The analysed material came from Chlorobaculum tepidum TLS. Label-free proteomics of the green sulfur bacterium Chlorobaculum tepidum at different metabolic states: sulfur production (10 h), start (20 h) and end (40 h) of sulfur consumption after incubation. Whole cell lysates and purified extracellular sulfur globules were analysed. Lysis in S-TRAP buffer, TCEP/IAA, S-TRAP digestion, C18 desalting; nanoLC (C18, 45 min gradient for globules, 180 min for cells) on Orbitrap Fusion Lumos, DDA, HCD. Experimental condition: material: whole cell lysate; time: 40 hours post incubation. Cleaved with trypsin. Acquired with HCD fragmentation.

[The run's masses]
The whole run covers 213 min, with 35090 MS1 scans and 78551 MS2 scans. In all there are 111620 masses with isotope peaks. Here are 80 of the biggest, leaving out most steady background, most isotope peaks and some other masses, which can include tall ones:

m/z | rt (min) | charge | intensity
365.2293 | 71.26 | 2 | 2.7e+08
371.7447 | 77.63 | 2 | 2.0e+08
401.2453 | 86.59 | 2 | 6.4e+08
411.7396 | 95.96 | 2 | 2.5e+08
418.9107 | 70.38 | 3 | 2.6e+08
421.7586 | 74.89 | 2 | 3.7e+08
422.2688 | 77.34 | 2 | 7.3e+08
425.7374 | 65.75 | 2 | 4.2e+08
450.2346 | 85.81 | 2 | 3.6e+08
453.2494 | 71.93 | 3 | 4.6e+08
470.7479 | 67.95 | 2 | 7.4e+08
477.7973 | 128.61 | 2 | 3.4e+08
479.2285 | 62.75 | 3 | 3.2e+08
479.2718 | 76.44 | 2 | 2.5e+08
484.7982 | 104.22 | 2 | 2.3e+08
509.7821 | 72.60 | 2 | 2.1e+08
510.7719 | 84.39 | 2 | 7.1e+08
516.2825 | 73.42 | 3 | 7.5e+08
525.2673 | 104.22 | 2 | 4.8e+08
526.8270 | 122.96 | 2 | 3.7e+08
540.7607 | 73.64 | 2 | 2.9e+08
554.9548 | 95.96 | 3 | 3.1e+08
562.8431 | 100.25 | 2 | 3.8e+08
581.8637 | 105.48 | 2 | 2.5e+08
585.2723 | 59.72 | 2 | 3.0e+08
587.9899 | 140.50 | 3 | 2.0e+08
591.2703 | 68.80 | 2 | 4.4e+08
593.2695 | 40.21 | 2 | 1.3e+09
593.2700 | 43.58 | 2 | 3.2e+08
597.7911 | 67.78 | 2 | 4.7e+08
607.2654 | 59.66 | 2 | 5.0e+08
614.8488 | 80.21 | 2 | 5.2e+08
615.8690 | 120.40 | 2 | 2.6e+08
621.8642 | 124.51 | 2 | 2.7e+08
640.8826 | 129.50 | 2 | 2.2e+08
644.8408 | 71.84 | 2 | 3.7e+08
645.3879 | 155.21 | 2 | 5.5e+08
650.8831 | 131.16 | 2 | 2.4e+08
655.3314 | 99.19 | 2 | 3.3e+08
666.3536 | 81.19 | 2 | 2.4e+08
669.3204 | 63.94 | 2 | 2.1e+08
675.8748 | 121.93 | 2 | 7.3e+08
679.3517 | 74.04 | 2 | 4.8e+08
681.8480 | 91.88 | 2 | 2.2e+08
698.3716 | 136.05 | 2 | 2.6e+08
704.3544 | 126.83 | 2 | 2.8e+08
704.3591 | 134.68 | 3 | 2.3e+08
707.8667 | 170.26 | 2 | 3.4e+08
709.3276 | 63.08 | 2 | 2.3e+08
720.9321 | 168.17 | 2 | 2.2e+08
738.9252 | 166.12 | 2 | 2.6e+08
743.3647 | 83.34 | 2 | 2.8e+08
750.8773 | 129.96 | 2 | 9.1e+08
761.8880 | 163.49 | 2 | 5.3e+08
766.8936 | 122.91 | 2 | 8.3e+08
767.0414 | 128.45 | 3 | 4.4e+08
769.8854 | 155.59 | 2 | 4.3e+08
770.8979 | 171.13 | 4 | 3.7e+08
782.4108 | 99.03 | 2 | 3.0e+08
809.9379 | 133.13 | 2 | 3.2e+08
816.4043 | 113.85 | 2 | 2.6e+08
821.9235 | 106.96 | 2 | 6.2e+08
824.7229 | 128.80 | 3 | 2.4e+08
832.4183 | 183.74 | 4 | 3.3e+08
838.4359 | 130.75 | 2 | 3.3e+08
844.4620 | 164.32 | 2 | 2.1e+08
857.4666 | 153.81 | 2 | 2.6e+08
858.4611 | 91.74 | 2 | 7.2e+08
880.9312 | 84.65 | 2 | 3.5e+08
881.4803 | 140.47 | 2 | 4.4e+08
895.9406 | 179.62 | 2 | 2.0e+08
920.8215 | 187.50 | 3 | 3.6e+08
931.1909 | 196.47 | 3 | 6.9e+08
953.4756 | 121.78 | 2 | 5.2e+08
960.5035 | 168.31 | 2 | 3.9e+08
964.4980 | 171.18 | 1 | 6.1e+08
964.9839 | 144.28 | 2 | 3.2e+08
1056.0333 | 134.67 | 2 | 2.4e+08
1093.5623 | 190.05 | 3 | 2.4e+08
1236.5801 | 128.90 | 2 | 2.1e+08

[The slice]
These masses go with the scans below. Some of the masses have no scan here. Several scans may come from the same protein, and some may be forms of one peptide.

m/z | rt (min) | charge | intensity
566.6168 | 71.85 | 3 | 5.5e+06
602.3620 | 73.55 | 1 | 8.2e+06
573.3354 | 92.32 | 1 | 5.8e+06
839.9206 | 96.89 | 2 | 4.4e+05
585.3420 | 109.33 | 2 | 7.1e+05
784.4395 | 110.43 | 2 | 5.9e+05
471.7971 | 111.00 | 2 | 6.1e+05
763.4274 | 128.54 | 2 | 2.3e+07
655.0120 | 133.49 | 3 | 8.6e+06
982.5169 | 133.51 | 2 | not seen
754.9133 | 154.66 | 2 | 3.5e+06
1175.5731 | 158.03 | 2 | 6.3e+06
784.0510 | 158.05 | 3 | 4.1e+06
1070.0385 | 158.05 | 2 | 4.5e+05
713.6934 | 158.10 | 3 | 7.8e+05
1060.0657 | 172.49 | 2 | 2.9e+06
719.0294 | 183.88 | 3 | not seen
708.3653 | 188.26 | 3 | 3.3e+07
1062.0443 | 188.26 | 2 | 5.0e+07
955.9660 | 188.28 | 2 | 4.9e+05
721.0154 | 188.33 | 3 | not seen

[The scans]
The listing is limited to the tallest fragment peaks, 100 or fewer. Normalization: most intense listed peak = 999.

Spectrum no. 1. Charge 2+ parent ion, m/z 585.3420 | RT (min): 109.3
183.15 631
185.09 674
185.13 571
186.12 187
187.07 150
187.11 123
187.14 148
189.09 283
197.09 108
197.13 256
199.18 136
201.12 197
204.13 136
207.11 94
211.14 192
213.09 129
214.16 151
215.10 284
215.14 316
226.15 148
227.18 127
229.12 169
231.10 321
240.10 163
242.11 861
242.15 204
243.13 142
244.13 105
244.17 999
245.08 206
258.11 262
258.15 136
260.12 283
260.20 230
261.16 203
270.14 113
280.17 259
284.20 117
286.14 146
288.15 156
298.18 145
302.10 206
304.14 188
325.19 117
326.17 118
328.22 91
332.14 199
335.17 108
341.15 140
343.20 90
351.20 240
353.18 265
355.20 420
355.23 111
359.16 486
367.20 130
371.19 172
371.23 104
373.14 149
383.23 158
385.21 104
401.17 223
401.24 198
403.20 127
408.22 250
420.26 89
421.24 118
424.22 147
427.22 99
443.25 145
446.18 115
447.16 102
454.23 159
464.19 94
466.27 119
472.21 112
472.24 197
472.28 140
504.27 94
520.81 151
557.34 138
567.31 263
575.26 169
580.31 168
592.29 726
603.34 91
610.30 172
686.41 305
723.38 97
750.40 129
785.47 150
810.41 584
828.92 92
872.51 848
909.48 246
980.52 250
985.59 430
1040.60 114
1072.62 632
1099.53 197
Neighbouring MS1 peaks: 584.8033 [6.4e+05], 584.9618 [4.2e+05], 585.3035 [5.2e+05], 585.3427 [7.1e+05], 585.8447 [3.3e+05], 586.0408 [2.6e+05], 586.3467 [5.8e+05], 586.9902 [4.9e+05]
Candidate: PSISVTLVEPK
Probability correct: 0.99
Alternatives: -
From: Sulfide dehydrogenase, flavoprotein subunit (fccB-1, Q8KDN1)
Assigned peaks: y2 = 244.17, y8 = 872.51, b2 = 185.09, y10 = 1072.62, y9 = 985.59, y3-H2O = 355.20, y6 = 686.41, b6-H2O = 567.31, b3-H2O = 280.17, int. ISVT = 401.24, int. SIS = 288.15, y7 = 785.47, y2-H2O = 226.15, int. TLVE = 443.25, b3 = 298.18, y4 = 472.28, b4-H2O = 367.20, b5-H2O = 466.27, int. VEP = 326.17, int. SIS-H2O = 270.14, b4 = 385.21

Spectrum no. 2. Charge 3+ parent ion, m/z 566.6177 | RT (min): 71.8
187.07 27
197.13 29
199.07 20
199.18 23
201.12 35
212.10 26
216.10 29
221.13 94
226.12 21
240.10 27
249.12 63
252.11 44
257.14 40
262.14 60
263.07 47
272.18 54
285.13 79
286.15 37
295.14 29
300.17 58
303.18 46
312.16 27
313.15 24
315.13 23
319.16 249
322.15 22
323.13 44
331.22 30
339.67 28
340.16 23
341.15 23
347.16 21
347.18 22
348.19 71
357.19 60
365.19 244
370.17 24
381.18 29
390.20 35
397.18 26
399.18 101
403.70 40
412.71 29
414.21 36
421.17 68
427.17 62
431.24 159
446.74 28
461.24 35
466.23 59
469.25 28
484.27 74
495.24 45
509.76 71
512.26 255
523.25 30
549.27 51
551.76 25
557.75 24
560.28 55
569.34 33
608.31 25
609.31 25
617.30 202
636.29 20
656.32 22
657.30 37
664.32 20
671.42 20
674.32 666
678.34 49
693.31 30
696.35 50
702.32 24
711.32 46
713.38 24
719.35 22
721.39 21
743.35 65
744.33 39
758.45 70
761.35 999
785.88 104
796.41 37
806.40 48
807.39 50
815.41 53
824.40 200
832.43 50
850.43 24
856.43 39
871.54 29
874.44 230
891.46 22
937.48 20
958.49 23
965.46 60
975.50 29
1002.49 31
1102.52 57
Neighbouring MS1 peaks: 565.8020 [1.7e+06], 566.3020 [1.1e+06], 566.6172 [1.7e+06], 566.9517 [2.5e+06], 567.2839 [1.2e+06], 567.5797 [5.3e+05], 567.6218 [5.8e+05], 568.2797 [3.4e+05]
Candidate: INHFPSQLSGGEQQR
Probability correct: 0.99
Alternatives: -
From: ABC transporter, ATP-binding protein (CT0953, Q8KDU1)
Assigned peaks: y7 = 761.35, y6 = 674.32, b4 = 512.26, b3 = 365.19, y8 = 874.44, y5 = 617.30, b7 = 824.40, y3 = 431.24, int. NHF = 399.18, int. HF = 285.13, a4 = 484.27, y7-H2O = 743.35, y4 = 560.28, b6 = 696.35, b6-H2O = 678.34, b7-H2O = 806.40, y2 = 303.18, b4-NH3 = 495.24, int. NH = 252.11, b7-H2O(2+) = 403.70, int. HF-CO = 257.14, y7-NH3 = 744.33, y8-H2O = 856.43, a7 = 796.41, y6-NH3 = 657.30, y2-NH3 = 286.15, y3-NH3 = 414.21, int. LS = 201.12, y9 = 1002.49, int. SQ = 216.10, int. PSQ-H2O = 295.14, b7(2+) = 412.71, y7(2+) = 381.18, b8(2+) = 469.25, b6-H2O(2+) = 339.67, int. GE = 187.07, b5 = 609.31, int. PSQ = 313.15, b6-NH3(2+) = 340.16, int. GEQ = 315.13, y6-H2O = 656.32, b3-H2O = 347.18, b8 = 937.48

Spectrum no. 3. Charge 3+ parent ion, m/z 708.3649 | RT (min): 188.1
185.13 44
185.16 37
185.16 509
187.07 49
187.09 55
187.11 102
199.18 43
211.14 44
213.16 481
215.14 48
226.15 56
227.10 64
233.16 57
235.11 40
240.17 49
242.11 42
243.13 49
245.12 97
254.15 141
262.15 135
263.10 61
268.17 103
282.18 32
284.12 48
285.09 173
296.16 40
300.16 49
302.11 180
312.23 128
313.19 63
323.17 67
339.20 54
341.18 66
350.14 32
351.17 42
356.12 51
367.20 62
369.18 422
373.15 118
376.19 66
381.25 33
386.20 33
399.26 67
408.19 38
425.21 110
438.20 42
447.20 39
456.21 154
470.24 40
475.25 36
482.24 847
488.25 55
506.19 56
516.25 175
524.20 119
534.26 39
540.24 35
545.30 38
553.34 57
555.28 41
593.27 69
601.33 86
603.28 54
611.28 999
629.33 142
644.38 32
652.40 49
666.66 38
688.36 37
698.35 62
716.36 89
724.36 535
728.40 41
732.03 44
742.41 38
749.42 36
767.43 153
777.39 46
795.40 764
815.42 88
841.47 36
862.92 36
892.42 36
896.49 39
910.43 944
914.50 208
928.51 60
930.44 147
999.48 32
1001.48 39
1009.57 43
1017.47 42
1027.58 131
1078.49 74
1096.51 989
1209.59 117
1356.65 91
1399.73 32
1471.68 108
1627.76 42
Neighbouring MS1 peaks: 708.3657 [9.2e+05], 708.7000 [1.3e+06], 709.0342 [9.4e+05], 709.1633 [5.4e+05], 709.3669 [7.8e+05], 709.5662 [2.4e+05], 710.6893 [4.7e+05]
Candidate: LVVSPGVDFIWDAIEGYSR
Probability correct: 0.99
Alternatives: -
From: Sulfide dehydrogenase, flavoprotein subunit (fccB-1, Q8KDN1)
Assigned peaks: y5 = 611.28, y9 = 1096.51, y8 = 910.43, y4 = 482.24, y7 = 795.40, y6 = 724.36, a2 = 185.16, b2 = 213.16, int. PGVD = 369.18, b9 = 914.50, int. WD = 302.11, int. PGVDF = 516.25, b8 = 767.43, int. PGVDFI = 629.33, int. PGV = 254.15, y2 = 262.15, b10 = 1027.58, b3 = 312.23, int. WDA = 373.15, y10 = 1209.59, y3 = 425.21, y12 = 1471.68, int. VS = 187.11, y2-NH3 = 245.12, y11 = 1356.65, y9-H2O = 1078.49, y5-H2O = 593.27, b4 = 399.26, int. DFI = 376.19, int. VSPG = 341.18, int. DF = 263.10, b6 = 553.34, b7 = 652.40, int. IE = 243.13, int. DA = 187.07, int. DAI = 300.16, int. IE-CO = 215.14, y7-H2O = 777.39, int. AI = 185.13, b10-H2O = 1009.57, int. SPG = 242.11, y14 = 1627.76, int. DF-CO = 235.11, b9-H2O = 896.49, y3-NH3 = 408.19, int. VDFI = 475.25, y8-H2O = 892.42, b8-H2O = 749.42, y15(2+) = 862.92, y9-NH3(2+) = 540.24, b4-H2O = 381.25, b13 = 1399.73, int. EGY = 350.14

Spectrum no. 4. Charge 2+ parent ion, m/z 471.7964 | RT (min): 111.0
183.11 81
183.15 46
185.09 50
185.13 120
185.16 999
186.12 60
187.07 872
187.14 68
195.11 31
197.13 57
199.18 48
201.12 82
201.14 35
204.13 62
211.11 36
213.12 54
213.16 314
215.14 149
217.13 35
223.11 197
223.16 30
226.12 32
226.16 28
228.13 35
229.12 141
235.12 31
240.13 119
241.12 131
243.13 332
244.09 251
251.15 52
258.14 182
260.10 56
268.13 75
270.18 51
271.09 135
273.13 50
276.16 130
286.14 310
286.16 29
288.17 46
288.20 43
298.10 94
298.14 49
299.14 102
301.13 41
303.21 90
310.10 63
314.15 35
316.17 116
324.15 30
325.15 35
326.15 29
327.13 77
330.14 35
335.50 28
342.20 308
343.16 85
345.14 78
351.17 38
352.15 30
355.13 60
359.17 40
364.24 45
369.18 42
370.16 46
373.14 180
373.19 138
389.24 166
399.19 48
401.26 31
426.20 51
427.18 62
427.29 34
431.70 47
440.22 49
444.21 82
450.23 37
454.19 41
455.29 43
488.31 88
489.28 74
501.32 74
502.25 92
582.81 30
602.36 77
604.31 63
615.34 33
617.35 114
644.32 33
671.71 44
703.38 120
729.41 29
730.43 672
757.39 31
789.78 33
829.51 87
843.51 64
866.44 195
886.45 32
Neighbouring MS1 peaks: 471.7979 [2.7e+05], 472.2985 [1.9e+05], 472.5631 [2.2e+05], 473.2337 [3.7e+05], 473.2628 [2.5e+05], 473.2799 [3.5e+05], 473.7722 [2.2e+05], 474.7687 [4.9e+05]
Candidate: LVLEVIEK
Probability correct: 0.99
Alternatives: -
From: ABC transporter, ATP-binding protein (CT0953, Q8KDU1)
Assigned peaks: a2 = 185.16, y6 = 730.43, b2 = 213.16, int. VLE = 342.20, y2-H2O = 258.14, y3 = 389.24, y2 = 276.16, y5 = 617.35, y4 = 488.31, y7 = 829.51, b4 = 455.29, a4 = 427.29
Likely co-fragmented peptide: IALLHYVDGEKR [z=3] - b2 = 185.13, y2 = 303.21, y4 = 489.28, y5 = 604.31, y6 = 703.38, y7 = 866.44

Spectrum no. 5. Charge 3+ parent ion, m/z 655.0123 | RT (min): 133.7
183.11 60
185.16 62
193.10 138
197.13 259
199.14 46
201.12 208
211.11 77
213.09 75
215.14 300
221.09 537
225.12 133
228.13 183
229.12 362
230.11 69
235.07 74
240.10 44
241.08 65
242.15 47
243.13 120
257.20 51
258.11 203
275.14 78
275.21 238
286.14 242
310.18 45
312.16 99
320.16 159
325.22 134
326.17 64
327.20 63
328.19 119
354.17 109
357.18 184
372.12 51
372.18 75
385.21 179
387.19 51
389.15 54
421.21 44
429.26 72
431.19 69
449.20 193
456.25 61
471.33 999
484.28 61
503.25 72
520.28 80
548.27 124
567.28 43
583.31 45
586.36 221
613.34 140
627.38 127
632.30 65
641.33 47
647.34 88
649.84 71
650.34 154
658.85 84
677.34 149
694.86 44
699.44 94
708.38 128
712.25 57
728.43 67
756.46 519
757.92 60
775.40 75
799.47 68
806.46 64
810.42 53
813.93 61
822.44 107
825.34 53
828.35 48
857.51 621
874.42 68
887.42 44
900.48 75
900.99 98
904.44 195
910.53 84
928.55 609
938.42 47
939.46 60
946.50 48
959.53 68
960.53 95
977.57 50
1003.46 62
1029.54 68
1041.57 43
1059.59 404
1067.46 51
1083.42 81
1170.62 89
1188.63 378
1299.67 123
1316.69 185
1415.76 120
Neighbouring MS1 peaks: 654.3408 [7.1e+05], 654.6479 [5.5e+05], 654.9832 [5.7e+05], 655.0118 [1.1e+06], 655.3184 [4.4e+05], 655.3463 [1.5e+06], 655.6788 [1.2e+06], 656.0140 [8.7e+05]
Candidate: YGVEVVQEMATGIDPVKK
Probability correct: 0.99
Alternatives: -
From: Sulfide dehydrogenase, flavoprotein subunit (fccB-1, Q8KDN1)
Assigned peaks: y4 = 471.33, y8 = 857.51, y9 = 928.55, b2 = 221.09, y7 = 756.46, y10 = 1059.59, y11 = 1188.63, int. VE = 229.12, int. PV = 197.13, int. GVE = 286.14, y2 = 275.21, y5 = 586.36, int. VE-CO = 201.12, int. QE = 258.11, b8 = 904.44, b4 = 449.20, y12 = 1316.69, int. VQE = 357.18, int. VQ = 228.13, int. GVEV = 385.21, b3 = 320.16, y12-NH3(2+) = 650.34, a2 = 193.10, int. PVK = 325.22, y13(2+) = 708.38, b5 = 548.27, y12-NH3 = 1299.67, y13 = 1415.76, int. VEV = 328.19, y15(2+) = 822.44, int. DPV = 312.16, y17(2+) iso1 = 900.99, y6 = 699.44, y11-H2O = 1170.62, b6 = 647.34, y12(2+) = 658.85, y9-H2O = 910.53, a5 = 520.28, int. VE-H2O = 211.11, b7 = 775.40, y17(2+) = 900.48, int. DP = 213.09, y8(2+) = 429.26, y12-H2O(2+) = 649.84, int. ATG = 230.11, b4-H2O = 431.19, int. IDP = 326.17, int. VVQ = 327.20, int. EVVQ = 456.25, y14(2+) = 757.92, int. QEM = 389.15, y2-H2O = 257.20, int. TGID = 387.19, int. VV = 199.14, int. VEV-H2O = 310.18, b8-NH3 = 887.42, int. QE-H2O = 240.10, a4 = 421.21, y10-H2O = 1041.57

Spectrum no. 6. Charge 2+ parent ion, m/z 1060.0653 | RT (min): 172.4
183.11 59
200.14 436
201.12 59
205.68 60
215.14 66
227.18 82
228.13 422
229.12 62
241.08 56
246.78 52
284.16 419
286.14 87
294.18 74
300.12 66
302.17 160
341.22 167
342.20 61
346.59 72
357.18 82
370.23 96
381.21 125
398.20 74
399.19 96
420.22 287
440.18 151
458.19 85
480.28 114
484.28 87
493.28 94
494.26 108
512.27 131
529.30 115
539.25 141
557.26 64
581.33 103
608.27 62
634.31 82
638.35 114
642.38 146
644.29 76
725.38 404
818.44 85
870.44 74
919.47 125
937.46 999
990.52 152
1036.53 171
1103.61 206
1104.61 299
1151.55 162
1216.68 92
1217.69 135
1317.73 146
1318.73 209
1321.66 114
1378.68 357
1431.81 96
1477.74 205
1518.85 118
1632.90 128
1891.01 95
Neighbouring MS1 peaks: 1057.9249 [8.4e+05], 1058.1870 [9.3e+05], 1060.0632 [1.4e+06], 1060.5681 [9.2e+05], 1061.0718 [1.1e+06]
Candidate: STLLNIVGGLDVPDSGTVSFK
Probability correct: 0.98
Alternatives: -
From: ABC transporter, ATP-binding protein (CT0953, Q8KDU1)
Assigned peaks: y9 = 937.46, int. LN-CO = 200.14, int. LN = 228.13, b3-H2O = 284.16, y7 = 725.38, y14 = 1378.68, y10 = 1036.53, int. LLN = 341.22, y11 = 1151.55, b3 = 302.17, b6 = 642.38, b5-NH3 = 512.27, y3 = 381.21, b5 = 529.30, y4 = 480.28, y6 = 638.35, y13 = 1321.66, y5 = 581.33, int. VPDS = 399.19, int. GLD = 286.14, int. PDSGT = 458.19, int. LL = 227.18, y2 = 294.18, int. TL = 215.14, int. PDS = 300.12, int. PDSGTV = 557.26, int. LD = 229.12, int. TV-H2O = 183.11, int. TV = 201.12

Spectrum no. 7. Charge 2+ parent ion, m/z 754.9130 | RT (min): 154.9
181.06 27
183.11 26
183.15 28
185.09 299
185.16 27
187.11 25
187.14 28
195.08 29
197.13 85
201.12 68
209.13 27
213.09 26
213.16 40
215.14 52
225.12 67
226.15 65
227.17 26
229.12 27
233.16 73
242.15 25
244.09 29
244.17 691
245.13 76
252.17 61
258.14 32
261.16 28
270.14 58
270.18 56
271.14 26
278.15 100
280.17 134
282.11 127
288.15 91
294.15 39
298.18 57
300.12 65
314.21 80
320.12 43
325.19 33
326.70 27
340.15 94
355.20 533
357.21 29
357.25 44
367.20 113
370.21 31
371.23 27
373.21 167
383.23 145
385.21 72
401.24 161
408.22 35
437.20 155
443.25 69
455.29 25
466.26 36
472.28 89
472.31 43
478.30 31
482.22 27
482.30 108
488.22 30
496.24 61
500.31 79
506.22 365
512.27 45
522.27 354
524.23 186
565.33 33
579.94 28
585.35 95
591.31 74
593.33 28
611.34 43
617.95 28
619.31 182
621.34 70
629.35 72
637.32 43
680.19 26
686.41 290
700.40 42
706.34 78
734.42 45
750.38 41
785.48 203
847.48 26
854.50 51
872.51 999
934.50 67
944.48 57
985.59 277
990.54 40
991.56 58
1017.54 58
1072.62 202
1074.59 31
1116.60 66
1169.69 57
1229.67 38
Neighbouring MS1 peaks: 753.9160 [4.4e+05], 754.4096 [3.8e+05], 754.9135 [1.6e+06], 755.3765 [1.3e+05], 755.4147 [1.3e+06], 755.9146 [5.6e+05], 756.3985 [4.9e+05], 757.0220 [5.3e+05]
Relative to scan 1, this peptide measures about 339.14 Da heavier. Shared peaks include scan 1's y2, y4, y6, y7, y8, y9 and y10. Moved by the same mass: scan 1's b2 to 524.23 (b5 here), b3 to 637.32 (b6 here).
Candidate: (-17.03)-QLDPSISVTLVEPK
Probability correct: 0.99
Alternatives: -
From: Sulfide dehydrogenase, flavoprotein subunit (fccB-1, Q8KDN1)
Assigned peaks: y8 = 872.51, y2 = 244.17, y3-H2O = 355.20, b5-H2O = 506.22, int. PS = 185.09, y6 = 686.41, y9 = 985.59, y7 = 785.48, y10 = 1072.62, b5 = 524.23, b6-H2O = 619.31, y3 = 373.21, int. ISVT = 401.24, b4 = 437.20, int. PSI-H2O = 280.17, int. DPS-H2O = 282.11, b3 = 340.15, int. SIS = 288.15, y4 = 472.28, a2 = 197.13, int. VTL = 314.21, b7-H2O = 706.34, int. PSIS = 385.21, int. TLVE = 443.25, int. SI = 201.12, b2 = 225.12, int. DPS = 300.12, y2-H2O = 226.15, a5 = 496.24, int. SIS-H2O = 270.14, y11 = 1169.69, int. PSI = 298.18, int. TL = 215.14, y8-H2O = 854.50, b6 = 637.32, int. LV = 213.16, int. TL-CO = 187.14, int. LD = 229.12, int. LV-CO = 185.16, int. SI-H2O = 183.11, int. DP = 213.09, int. SV = 187.11

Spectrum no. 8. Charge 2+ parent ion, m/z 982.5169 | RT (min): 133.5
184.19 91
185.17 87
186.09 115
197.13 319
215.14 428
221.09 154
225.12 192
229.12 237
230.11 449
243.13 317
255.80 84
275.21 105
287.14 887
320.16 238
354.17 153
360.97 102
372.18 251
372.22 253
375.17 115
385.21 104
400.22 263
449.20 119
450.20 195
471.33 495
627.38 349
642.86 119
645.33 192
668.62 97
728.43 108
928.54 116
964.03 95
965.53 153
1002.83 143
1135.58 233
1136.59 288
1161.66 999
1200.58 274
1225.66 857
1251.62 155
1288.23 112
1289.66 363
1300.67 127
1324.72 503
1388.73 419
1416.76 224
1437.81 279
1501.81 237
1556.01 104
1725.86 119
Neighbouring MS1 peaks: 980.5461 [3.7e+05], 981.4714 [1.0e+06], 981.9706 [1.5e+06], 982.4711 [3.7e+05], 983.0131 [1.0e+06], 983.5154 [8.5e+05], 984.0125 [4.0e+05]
Candidate: YGVEVVQEMATGIDPVKK at M+1
Probability correct: 0.75
Alternatives: -
From: Sulfide dehydrogenase, flavoprotein subunit (fccB-1, Q8KDN1), if the peptide is right
Assigned peaks: y4 = 471.33, b3 = 320.16, b2 = 221.09, b4 = 449.20, y9 = 928.54, y2 = 275.21

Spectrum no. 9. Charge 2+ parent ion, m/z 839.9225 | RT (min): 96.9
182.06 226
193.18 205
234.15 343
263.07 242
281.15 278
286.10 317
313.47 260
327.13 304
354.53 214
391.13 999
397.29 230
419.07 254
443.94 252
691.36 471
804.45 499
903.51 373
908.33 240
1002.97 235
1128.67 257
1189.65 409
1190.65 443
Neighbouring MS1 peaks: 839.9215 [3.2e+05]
Candidate: M(+15.99)DQVGQTVLSVDGVSK
Probability correct: 0.90
Alternatives: -
From: ABC transporter, ATP-binding protein (CT0953, Q8KDU1)
Assigned peaks: b3 = 391.13, y8 = 804.45, y7 = 691.36, y12 iso1 = 1190.65, y12 = 1189.65, y9 = 903.51, y2 = 234.15, b3-CH4SO = 327.13, b2 = 263.07

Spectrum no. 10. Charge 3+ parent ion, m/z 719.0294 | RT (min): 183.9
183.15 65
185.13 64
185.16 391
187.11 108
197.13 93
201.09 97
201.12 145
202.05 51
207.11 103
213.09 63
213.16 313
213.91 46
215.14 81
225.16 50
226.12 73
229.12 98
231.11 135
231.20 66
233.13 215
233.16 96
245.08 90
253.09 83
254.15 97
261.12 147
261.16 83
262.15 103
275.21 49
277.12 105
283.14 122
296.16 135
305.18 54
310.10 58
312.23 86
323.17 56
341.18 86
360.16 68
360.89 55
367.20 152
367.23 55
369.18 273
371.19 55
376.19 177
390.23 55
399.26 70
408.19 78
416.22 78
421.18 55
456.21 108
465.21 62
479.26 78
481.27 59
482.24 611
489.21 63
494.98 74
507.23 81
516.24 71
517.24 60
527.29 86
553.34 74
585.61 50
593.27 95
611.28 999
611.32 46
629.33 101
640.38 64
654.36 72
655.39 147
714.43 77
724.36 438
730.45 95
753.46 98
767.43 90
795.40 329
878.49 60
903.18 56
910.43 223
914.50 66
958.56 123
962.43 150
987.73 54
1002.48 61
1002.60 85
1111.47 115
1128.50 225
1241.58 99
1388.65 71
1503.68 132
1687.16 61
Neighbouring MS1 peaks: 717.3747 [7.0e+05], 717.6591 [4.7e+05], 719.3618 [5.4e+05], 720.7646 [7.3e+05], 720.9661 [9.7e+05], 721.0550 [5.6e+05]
Compared with scan 3, the neutral mass is about 31.99 Da heavier. The peaks in common include scan 3's b8, b9, y2, y4, y5, y6, y7 and y8. Shifted by that mass: that scan's y9 to 1128.50, y10 to 1241.58, y11 to 1388.65, y12 to 1503.68.
Candidate: LVVSPGVDFIW(+31.99)DAIEGYSR
Probability correct: 0.90
Alternatives: -
From: Sulfide dehydrogenase, flavoprotein subunit (fccB-1, Q8KDN1)
Assigned peaks: y5 = 611.28, y4 = 482.24, y6 = 724.36, a2 = 185.16, y7 = 795.40, b2 = 213.16, int. PGVD = 369.18, y9 = 1128.50, y8 = 910.43, int. DFI = 376.19, y12 = 1503.68, y9-NH3 = 1111.47, int. VS = 187.11, y2 = 262.15, int. PGVDFI = 629.33, y10 = 1241.58, int. PGV = 254.15, int. FI-CO = 233.16, y5-H2O = 593.27, b8 = 767.43, b3 = 312.23, int. VSPG = 341.18, int. FI = 261.16, y3-NH3 = 408.19, b6 = 553.34, int. PGVDF = 516.24, y11 = 1388.65, b4 = 399.26, b9 = 914.50, int. AI = 185.13, y4-NH3 = 465.21, int. AIEG = 371.19

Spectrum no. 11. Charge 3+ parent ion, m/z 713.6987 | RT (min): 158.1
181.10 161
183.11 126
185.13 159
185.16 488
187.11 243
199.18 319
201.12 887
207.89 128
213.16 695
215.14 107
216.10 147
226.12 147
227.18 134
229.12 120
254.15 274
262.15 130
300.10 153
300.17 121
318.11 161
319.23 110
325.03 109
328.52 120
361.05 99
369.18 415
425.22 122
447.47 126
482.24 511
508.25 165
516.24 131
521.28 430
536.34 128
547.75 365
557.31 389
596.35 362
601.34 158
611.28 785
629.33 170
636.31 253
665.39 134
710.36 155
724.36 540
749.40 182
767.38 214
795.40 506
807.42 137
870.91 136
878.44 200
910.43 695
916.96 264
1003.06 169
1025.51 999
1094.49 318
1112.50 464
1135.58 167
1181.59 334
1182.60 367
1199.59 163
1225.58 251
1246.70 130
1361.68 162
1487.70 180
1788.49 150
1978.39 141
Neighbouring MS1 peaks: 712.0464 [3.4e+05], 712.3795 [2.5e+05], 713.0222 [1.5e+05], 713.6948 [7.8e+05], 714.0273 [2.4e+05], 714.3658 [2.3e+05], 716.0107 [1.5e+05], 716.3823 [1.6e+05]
Relative to scan 3, the neutral mass is about 16.00 Da heavier. Shared peaks include that scan's b2, y2, y3, y4, y5, y6, y7 and y8. Moved by the same mass, divided by the ion's charge: that scan's y9 to 1112.50, y10 to 1225.58, y12 to 1487.70, y15(2+) to 870.91.
Candidate: LVVSPGVDFIW(+15.99)DAIEGYSR
Probability correct: 0.90
Alternatives: -
From: Sulfide dehydrogenase, flavoprotein subunit (fccB-1, Q8KDN1)
Assigned peaks: y5 = 611.28, b2 = 213.16, y8 = 910.43, y6 = 724.36, y4 = 482.24, y7 = 795.40, a2 = 185.16, y9 = 1112.50, int. PGVD = 369.18, y9-H2O(2+) = 547.75, y9-H2O = 1094.49, int. PGV = 254.15, y10 = 1225.58, y12 = 1487.70, int. PGVDFI = 629.33, y15(2+) = 870.91, int. PGVDF = 516.24, y2 = 262.15, y3 = 425.22

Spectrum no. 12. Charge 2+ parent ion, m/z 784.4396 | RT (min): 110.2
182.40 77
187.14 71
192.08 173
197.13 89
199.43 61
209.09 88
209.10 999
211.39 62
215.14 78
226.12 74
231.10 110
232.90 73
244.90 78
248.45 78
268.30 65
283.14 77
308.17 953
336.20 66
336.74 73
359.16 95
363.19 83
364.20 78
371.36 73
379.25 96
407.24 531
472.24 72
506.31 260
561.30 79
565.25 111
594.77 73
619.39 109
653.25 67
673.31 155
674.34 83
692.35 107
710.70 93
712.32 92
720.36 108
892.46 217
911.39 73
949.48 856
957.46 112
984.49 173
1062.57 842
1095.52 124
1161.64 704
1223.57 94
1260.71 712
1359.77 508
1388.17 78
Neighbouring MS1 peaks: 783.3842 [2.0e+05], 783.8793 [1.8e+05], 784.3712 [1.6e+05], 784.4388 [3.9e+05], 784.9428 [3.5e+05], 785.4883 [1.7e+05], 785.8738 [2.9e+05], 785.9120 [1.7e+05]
Candidate: AHVVVIGGGFGGATVAR
Probability correct: 0.90
Alternatives: -
From: Sulfide dehydrogenase, flavoprotein subunit (fccB-1, Q8KDN1)
Assigned peaks: b2 = 209.10, b3 = 308.17, y11 = 949.48, y12 = 1062.57, y14 = 1260.71, y13 = 1161.64, b4 = 407.24, y15 = 1359.77, b5 = 506.31, y10 = 892.46, b6 = 619.39, a4 = 379.25, int. HVV = 336.20
Likely co-fragmented peptide: TEQLLPITPEGGDAK [z=2] - b2 = 231.10, b3 = 359.16, b4 = 472.24, y7 = 673.31, y10 = 984.49

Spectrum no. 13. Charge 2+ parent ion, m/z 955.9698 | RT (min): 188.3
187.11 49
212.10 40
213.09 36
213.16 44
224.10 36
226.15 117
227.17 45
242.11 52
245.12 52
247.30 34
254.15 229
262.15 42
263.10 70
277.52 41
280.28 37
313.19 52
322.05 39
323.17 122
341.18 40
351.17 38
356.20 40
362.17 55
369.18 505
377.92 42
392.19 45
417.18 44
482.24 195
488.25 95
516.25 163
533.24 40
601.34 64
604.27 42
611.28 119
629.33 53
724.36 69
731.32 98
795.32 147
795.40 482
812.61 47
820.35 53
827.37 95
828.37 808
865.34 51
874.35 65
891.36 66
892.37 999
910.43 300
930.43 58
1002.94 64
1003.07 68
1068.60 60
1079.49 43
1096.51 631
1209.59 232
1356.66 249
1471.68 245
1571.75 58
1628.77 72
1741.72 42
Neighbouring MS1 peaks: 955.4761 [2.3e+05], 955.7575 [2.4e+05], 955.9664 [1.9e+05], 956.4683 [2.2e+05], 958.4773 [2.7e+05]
Compared with scan 3, this peptide measures about 212.15 Da lighter. The two peak together, so the shorter may have broken off the longer in the ion source. The peaks in common include scan 3's y5, y6, y7, y8, y9, y10, y11 and y12. Shifted by that mass: scan 3's b4 to 187.11 (b2 here), b6 to 341.18 (b4 here).
Candidate: VSPGVDFIWDAIEGYSR
Probability correct: 0.99
Alternatives: -
From: Sulfide dehydrogenase, flavoprotein subunit (fccB-1, Q8KDN1)
Assigned peaks: y9 = 1096.51, int. PGVD = 369.18, y7 = 795.40, y8 = 910.43, y11 = 1356.66, y12 = 1471.68, y10 = 1209.59, int. PGV = 254.15, y4 = 482.24, int. PGVDF = 516.25, b4-H2O = 323.17, y5 = 611.28, y6 = 724.36, int. VDF = 362.17, int. PGVDFI = 629.33, int. SPG = 242.11, a4 = 313.19, y2-NH3 = 245.12, b2 = 187.11, y2 = 262.15, b4 = 341.18, int. SPG-H2O = 224.10

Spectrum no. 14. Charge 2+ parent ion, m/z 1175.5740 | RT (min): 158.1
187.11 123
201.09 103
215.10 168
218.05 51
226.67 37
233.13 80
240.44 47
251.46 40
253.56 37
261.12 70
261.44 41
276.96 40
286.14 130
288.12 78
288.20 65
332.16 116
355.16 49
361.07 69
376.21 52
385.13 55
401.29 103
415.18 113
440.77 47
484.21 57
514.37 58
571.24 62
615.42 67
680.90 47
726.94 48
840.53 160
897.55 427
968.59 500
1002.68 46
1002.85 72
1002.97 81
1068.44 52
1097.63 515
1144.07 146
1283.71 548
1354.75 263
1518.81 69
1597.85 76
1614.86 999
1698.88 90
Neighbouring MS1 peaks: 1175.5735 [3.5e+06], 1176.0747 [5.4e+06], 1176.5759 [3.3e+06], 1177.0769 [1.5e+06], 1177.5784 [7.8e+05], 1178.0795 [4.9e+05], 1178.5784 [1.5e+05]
Candidate: DVAESSM(+15.99)PYAWEAGPQTLLLR
Probability correct: 0.99
Alternatives: -
From: Sulfide dehydrogenase, flavoprotein subunit (fccB-1, Q8KDN1)
Assigned peaks: y14 = 1614.86, y11 = 1283.71, y10 = 1097.63, y9 = 968.59, y8 = 897.55, y12 = 1354.75, b2 = 215.10, y7 = 840.53, b3 = 286.14, a2 = 187.11, int. PYA = 332.16, b4 = 415.18, int. AE = 201.09, y3 = 401.29, int. PY-CO = 233.13, int. AES = 288.12, int. PY = 261.12, y5 = 615.42, y2 = 288.20, b6-H2O = 571.24, y4 = 514.37, b5-H2O = 484.21, int. EAGP = 355.16

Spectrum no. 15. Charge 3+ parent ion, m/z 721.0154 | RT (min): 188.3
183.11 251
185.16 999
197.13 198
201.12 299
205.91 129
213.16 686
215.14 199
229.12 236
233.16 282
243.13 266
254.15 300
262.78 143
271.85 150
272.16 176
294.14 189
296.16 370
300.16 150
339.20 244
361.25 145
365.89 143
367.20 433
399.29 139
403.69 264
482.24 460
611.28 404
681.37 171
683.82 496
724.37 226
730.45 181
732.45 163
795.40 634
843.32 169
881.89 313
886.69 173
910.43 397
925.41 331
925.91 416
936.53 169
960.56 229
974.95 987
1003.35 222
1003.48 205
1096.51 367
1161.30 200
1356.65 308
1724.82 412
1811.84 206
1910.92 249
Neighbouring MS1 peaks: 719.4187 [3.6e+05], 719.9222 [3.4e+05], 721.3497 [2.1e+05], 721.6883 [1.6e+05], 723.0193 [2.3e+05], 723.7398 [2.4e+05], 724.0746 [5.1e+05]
Relative to scan 3, this peptide measures about 37.95 Da heavier. Shared peaks include that scan's b2, y4, y5, y6, y7, y8, y9 and y11. Moved by the same mass, divided by the ion's charge: scan 3's y15(2+) to 881.89.
Candidate: LVVSPGVDFIWDAIEGYSR, carrying a calcium ion in place of two protons (+37.947 Da) at an undetermined site
Probability correct: 0.90
Alternatives: -
From: Sulfide dehydrogenase, flavoprotein subunit (fccB-1, Q8KDN1)
Assigned peaks: a2 = 185.16, y17(2+) = 974.95, b2 = 213.16, y7 = 795.40, y4 = 482.24, y16(2+) iso1 = 925.91, y5 = 611.28, y8 = 910.43, y9 = 1096.51, y16(2+) = 925.41, y15(2+) = 881.89, y11 = 1356.65, int. PGV = 254.15, int. IE = 243.13, y6 = 724.37, int. IE-CO = 215.14, int. DAI = 300.16

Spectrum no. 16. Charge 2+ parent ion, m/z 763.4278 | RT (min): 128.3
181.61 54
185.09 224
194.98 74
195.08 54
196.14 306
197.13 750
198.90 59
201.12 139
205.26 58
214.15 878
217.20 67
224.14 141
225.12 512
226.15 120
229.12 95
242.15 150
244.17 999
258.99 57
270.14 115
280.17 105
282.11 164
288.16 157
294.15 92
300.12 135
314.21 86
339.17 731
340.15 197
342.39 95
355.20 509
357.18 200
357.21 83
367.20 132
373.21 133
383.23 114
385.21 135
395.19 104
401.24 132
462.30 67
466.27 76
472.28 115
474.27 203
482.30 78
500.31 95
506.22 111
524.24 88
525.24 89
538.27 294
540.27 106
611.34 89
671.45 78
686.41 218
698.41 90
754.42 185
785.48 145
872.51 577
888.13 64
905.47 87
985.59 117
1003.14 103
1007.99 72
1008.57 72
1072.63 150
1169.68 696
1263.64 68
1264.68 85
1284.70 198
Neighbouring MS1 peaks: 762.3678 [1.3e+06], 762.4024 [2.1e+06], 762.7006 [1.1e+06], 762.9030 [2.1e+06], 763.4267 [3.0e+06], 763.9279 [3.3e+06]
Compared with scan 7, the neutral mass is about 17.03 Da heavier. Recurring here: that scan's y3, y4, y6, y7, y8, y9, y10 and y11. Moved by the same mass: scan 7's b2 to 242.15, b3 to 357.18.
Candidate: QLDPSISVTLVEPK
Probability correct: 0.99
Alternatives: -
From: Sulfide dehydrogenase, flavoprotein subunit (fccB-1, Q8KDN1)
Assigned peaks: y2 = 244.17, a2 = 214.15, b3-H2O = 339.17, y11 = 1169.68, y8 = 872.51, b2-NH3 = 225.12, y3-H2O = 355.20, int. PS = 185.09, y6 = 686.41, b3 = 357.18, y12 = 1284.70, b3-NH3 = 340.15, precursor-H2O(2+) = 754.42, int. DPS-H2O = 282.11, int. SIS = 288.16, b2 = 242.15, y10 = 1072.63, y7 = 785.48, b2-H2O = 224.14, int. SI = 201.12, int. DPS = 300.12, int. PSIS = 385.21, y3 = 373.21, int. ISVT = 401.24, y2-H2O = 226.15, y9 = 985.59, y4 = 472.28, int. SIS-H2O = 270.14, int. LD = 229.12, b5-NH3 = 524.24, int. VTL = 314.21, b12-H2O = 1264.68

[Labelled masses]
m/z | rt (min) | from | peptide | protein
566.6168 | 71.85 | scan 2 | INHFPSQLSGGEQQR | ABC transporter, ATP-binding protein (Q8KDU1)
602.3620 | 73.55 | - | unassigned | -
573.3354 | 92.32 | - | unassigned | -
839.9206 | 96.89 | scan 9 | M(+15.99)DQVGQTVLSVDGVSK | ABC transporter, ATP-binding protein (Q8KDU1)
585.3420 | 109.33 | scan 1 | PSISVTLVEPK | fccB-1
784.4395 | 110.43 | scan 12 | AHVVVIGGGFGGATVAR | fccB-1
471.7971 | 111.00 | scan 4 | LVLEVIEK | ABC transporter, ATP-binding protein (Q8KDU1)
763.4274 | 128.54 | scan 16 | QLDPSISVTLVEPK | fccB-1
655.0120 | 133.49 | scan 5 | YGVEVVQEMATGIDPVKK | fccB-1
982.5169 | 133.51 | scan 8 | YGVEVVQEMATGIDPVKK at M+1 (uncertain) | fccB-1, if the peptide is right
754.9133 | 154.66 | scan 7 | (-17.03)-QLDPSISVTLVEPK | fccB-1
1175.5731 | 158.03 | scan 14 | DVAESSM(+15.99)PYAWEAGPQTLLLR | fccB-1
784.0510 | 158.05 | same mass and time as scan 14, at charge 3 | DVAESSM(+15.99)PYAWEAGPQTLLLR | fccB-1
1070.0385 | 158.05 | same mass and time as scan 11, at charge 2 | LVVSPGVDFIW(+15.99)DAIEGYSR | fccB-1
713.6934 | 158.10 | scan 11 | LVVSPGVDFIW(+15.99)DAIEGYSR | fccB-1
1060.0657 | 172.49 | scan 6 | STLLNIVGGLDVPDSGTVSFK | ABC transporter, ATP-binding protein (Q8KDU1)
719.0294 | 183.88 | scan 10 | LVVSPGVDFIW(+31.99)DAIEGYSR | fccB-1
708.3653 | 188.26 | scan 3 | LVVSPGVDFIWDAIEGYSR | fccB-1
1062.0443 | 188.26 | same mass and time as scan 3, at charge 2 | LVVSPGVDFIWDAIEGYSR | fccB-1
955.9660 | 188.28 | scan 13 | VSPGVDFIWDAIEGYSR | fccB-1
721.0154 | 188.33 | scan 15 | LVVSPGVDFIWDAIEGYSR plus a calcium ion in place of two protons (+37.947 Da), site not determined | fccB-1

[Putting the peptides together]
- Scans 1, 3, 5, 7, 10, 11, 12, 13, 14, 15 and 16: 7 peptides of Sulfide dehydrogenase, flavoprotein subunit (fccB-1, Q8KDN1). These scans cover residues 37-53, 57-70, 103-120 and 135-174 of its 430 residues. Scan 8 may belong here too.
- Scans 2, 4, 6 and 9: 4 peptides of ABC transporter, ATP-binding protein (CT0953, Q8KDU1). These scans cover residues 4-19, 55-75, 140-154 and 184-191 of its 241 residues.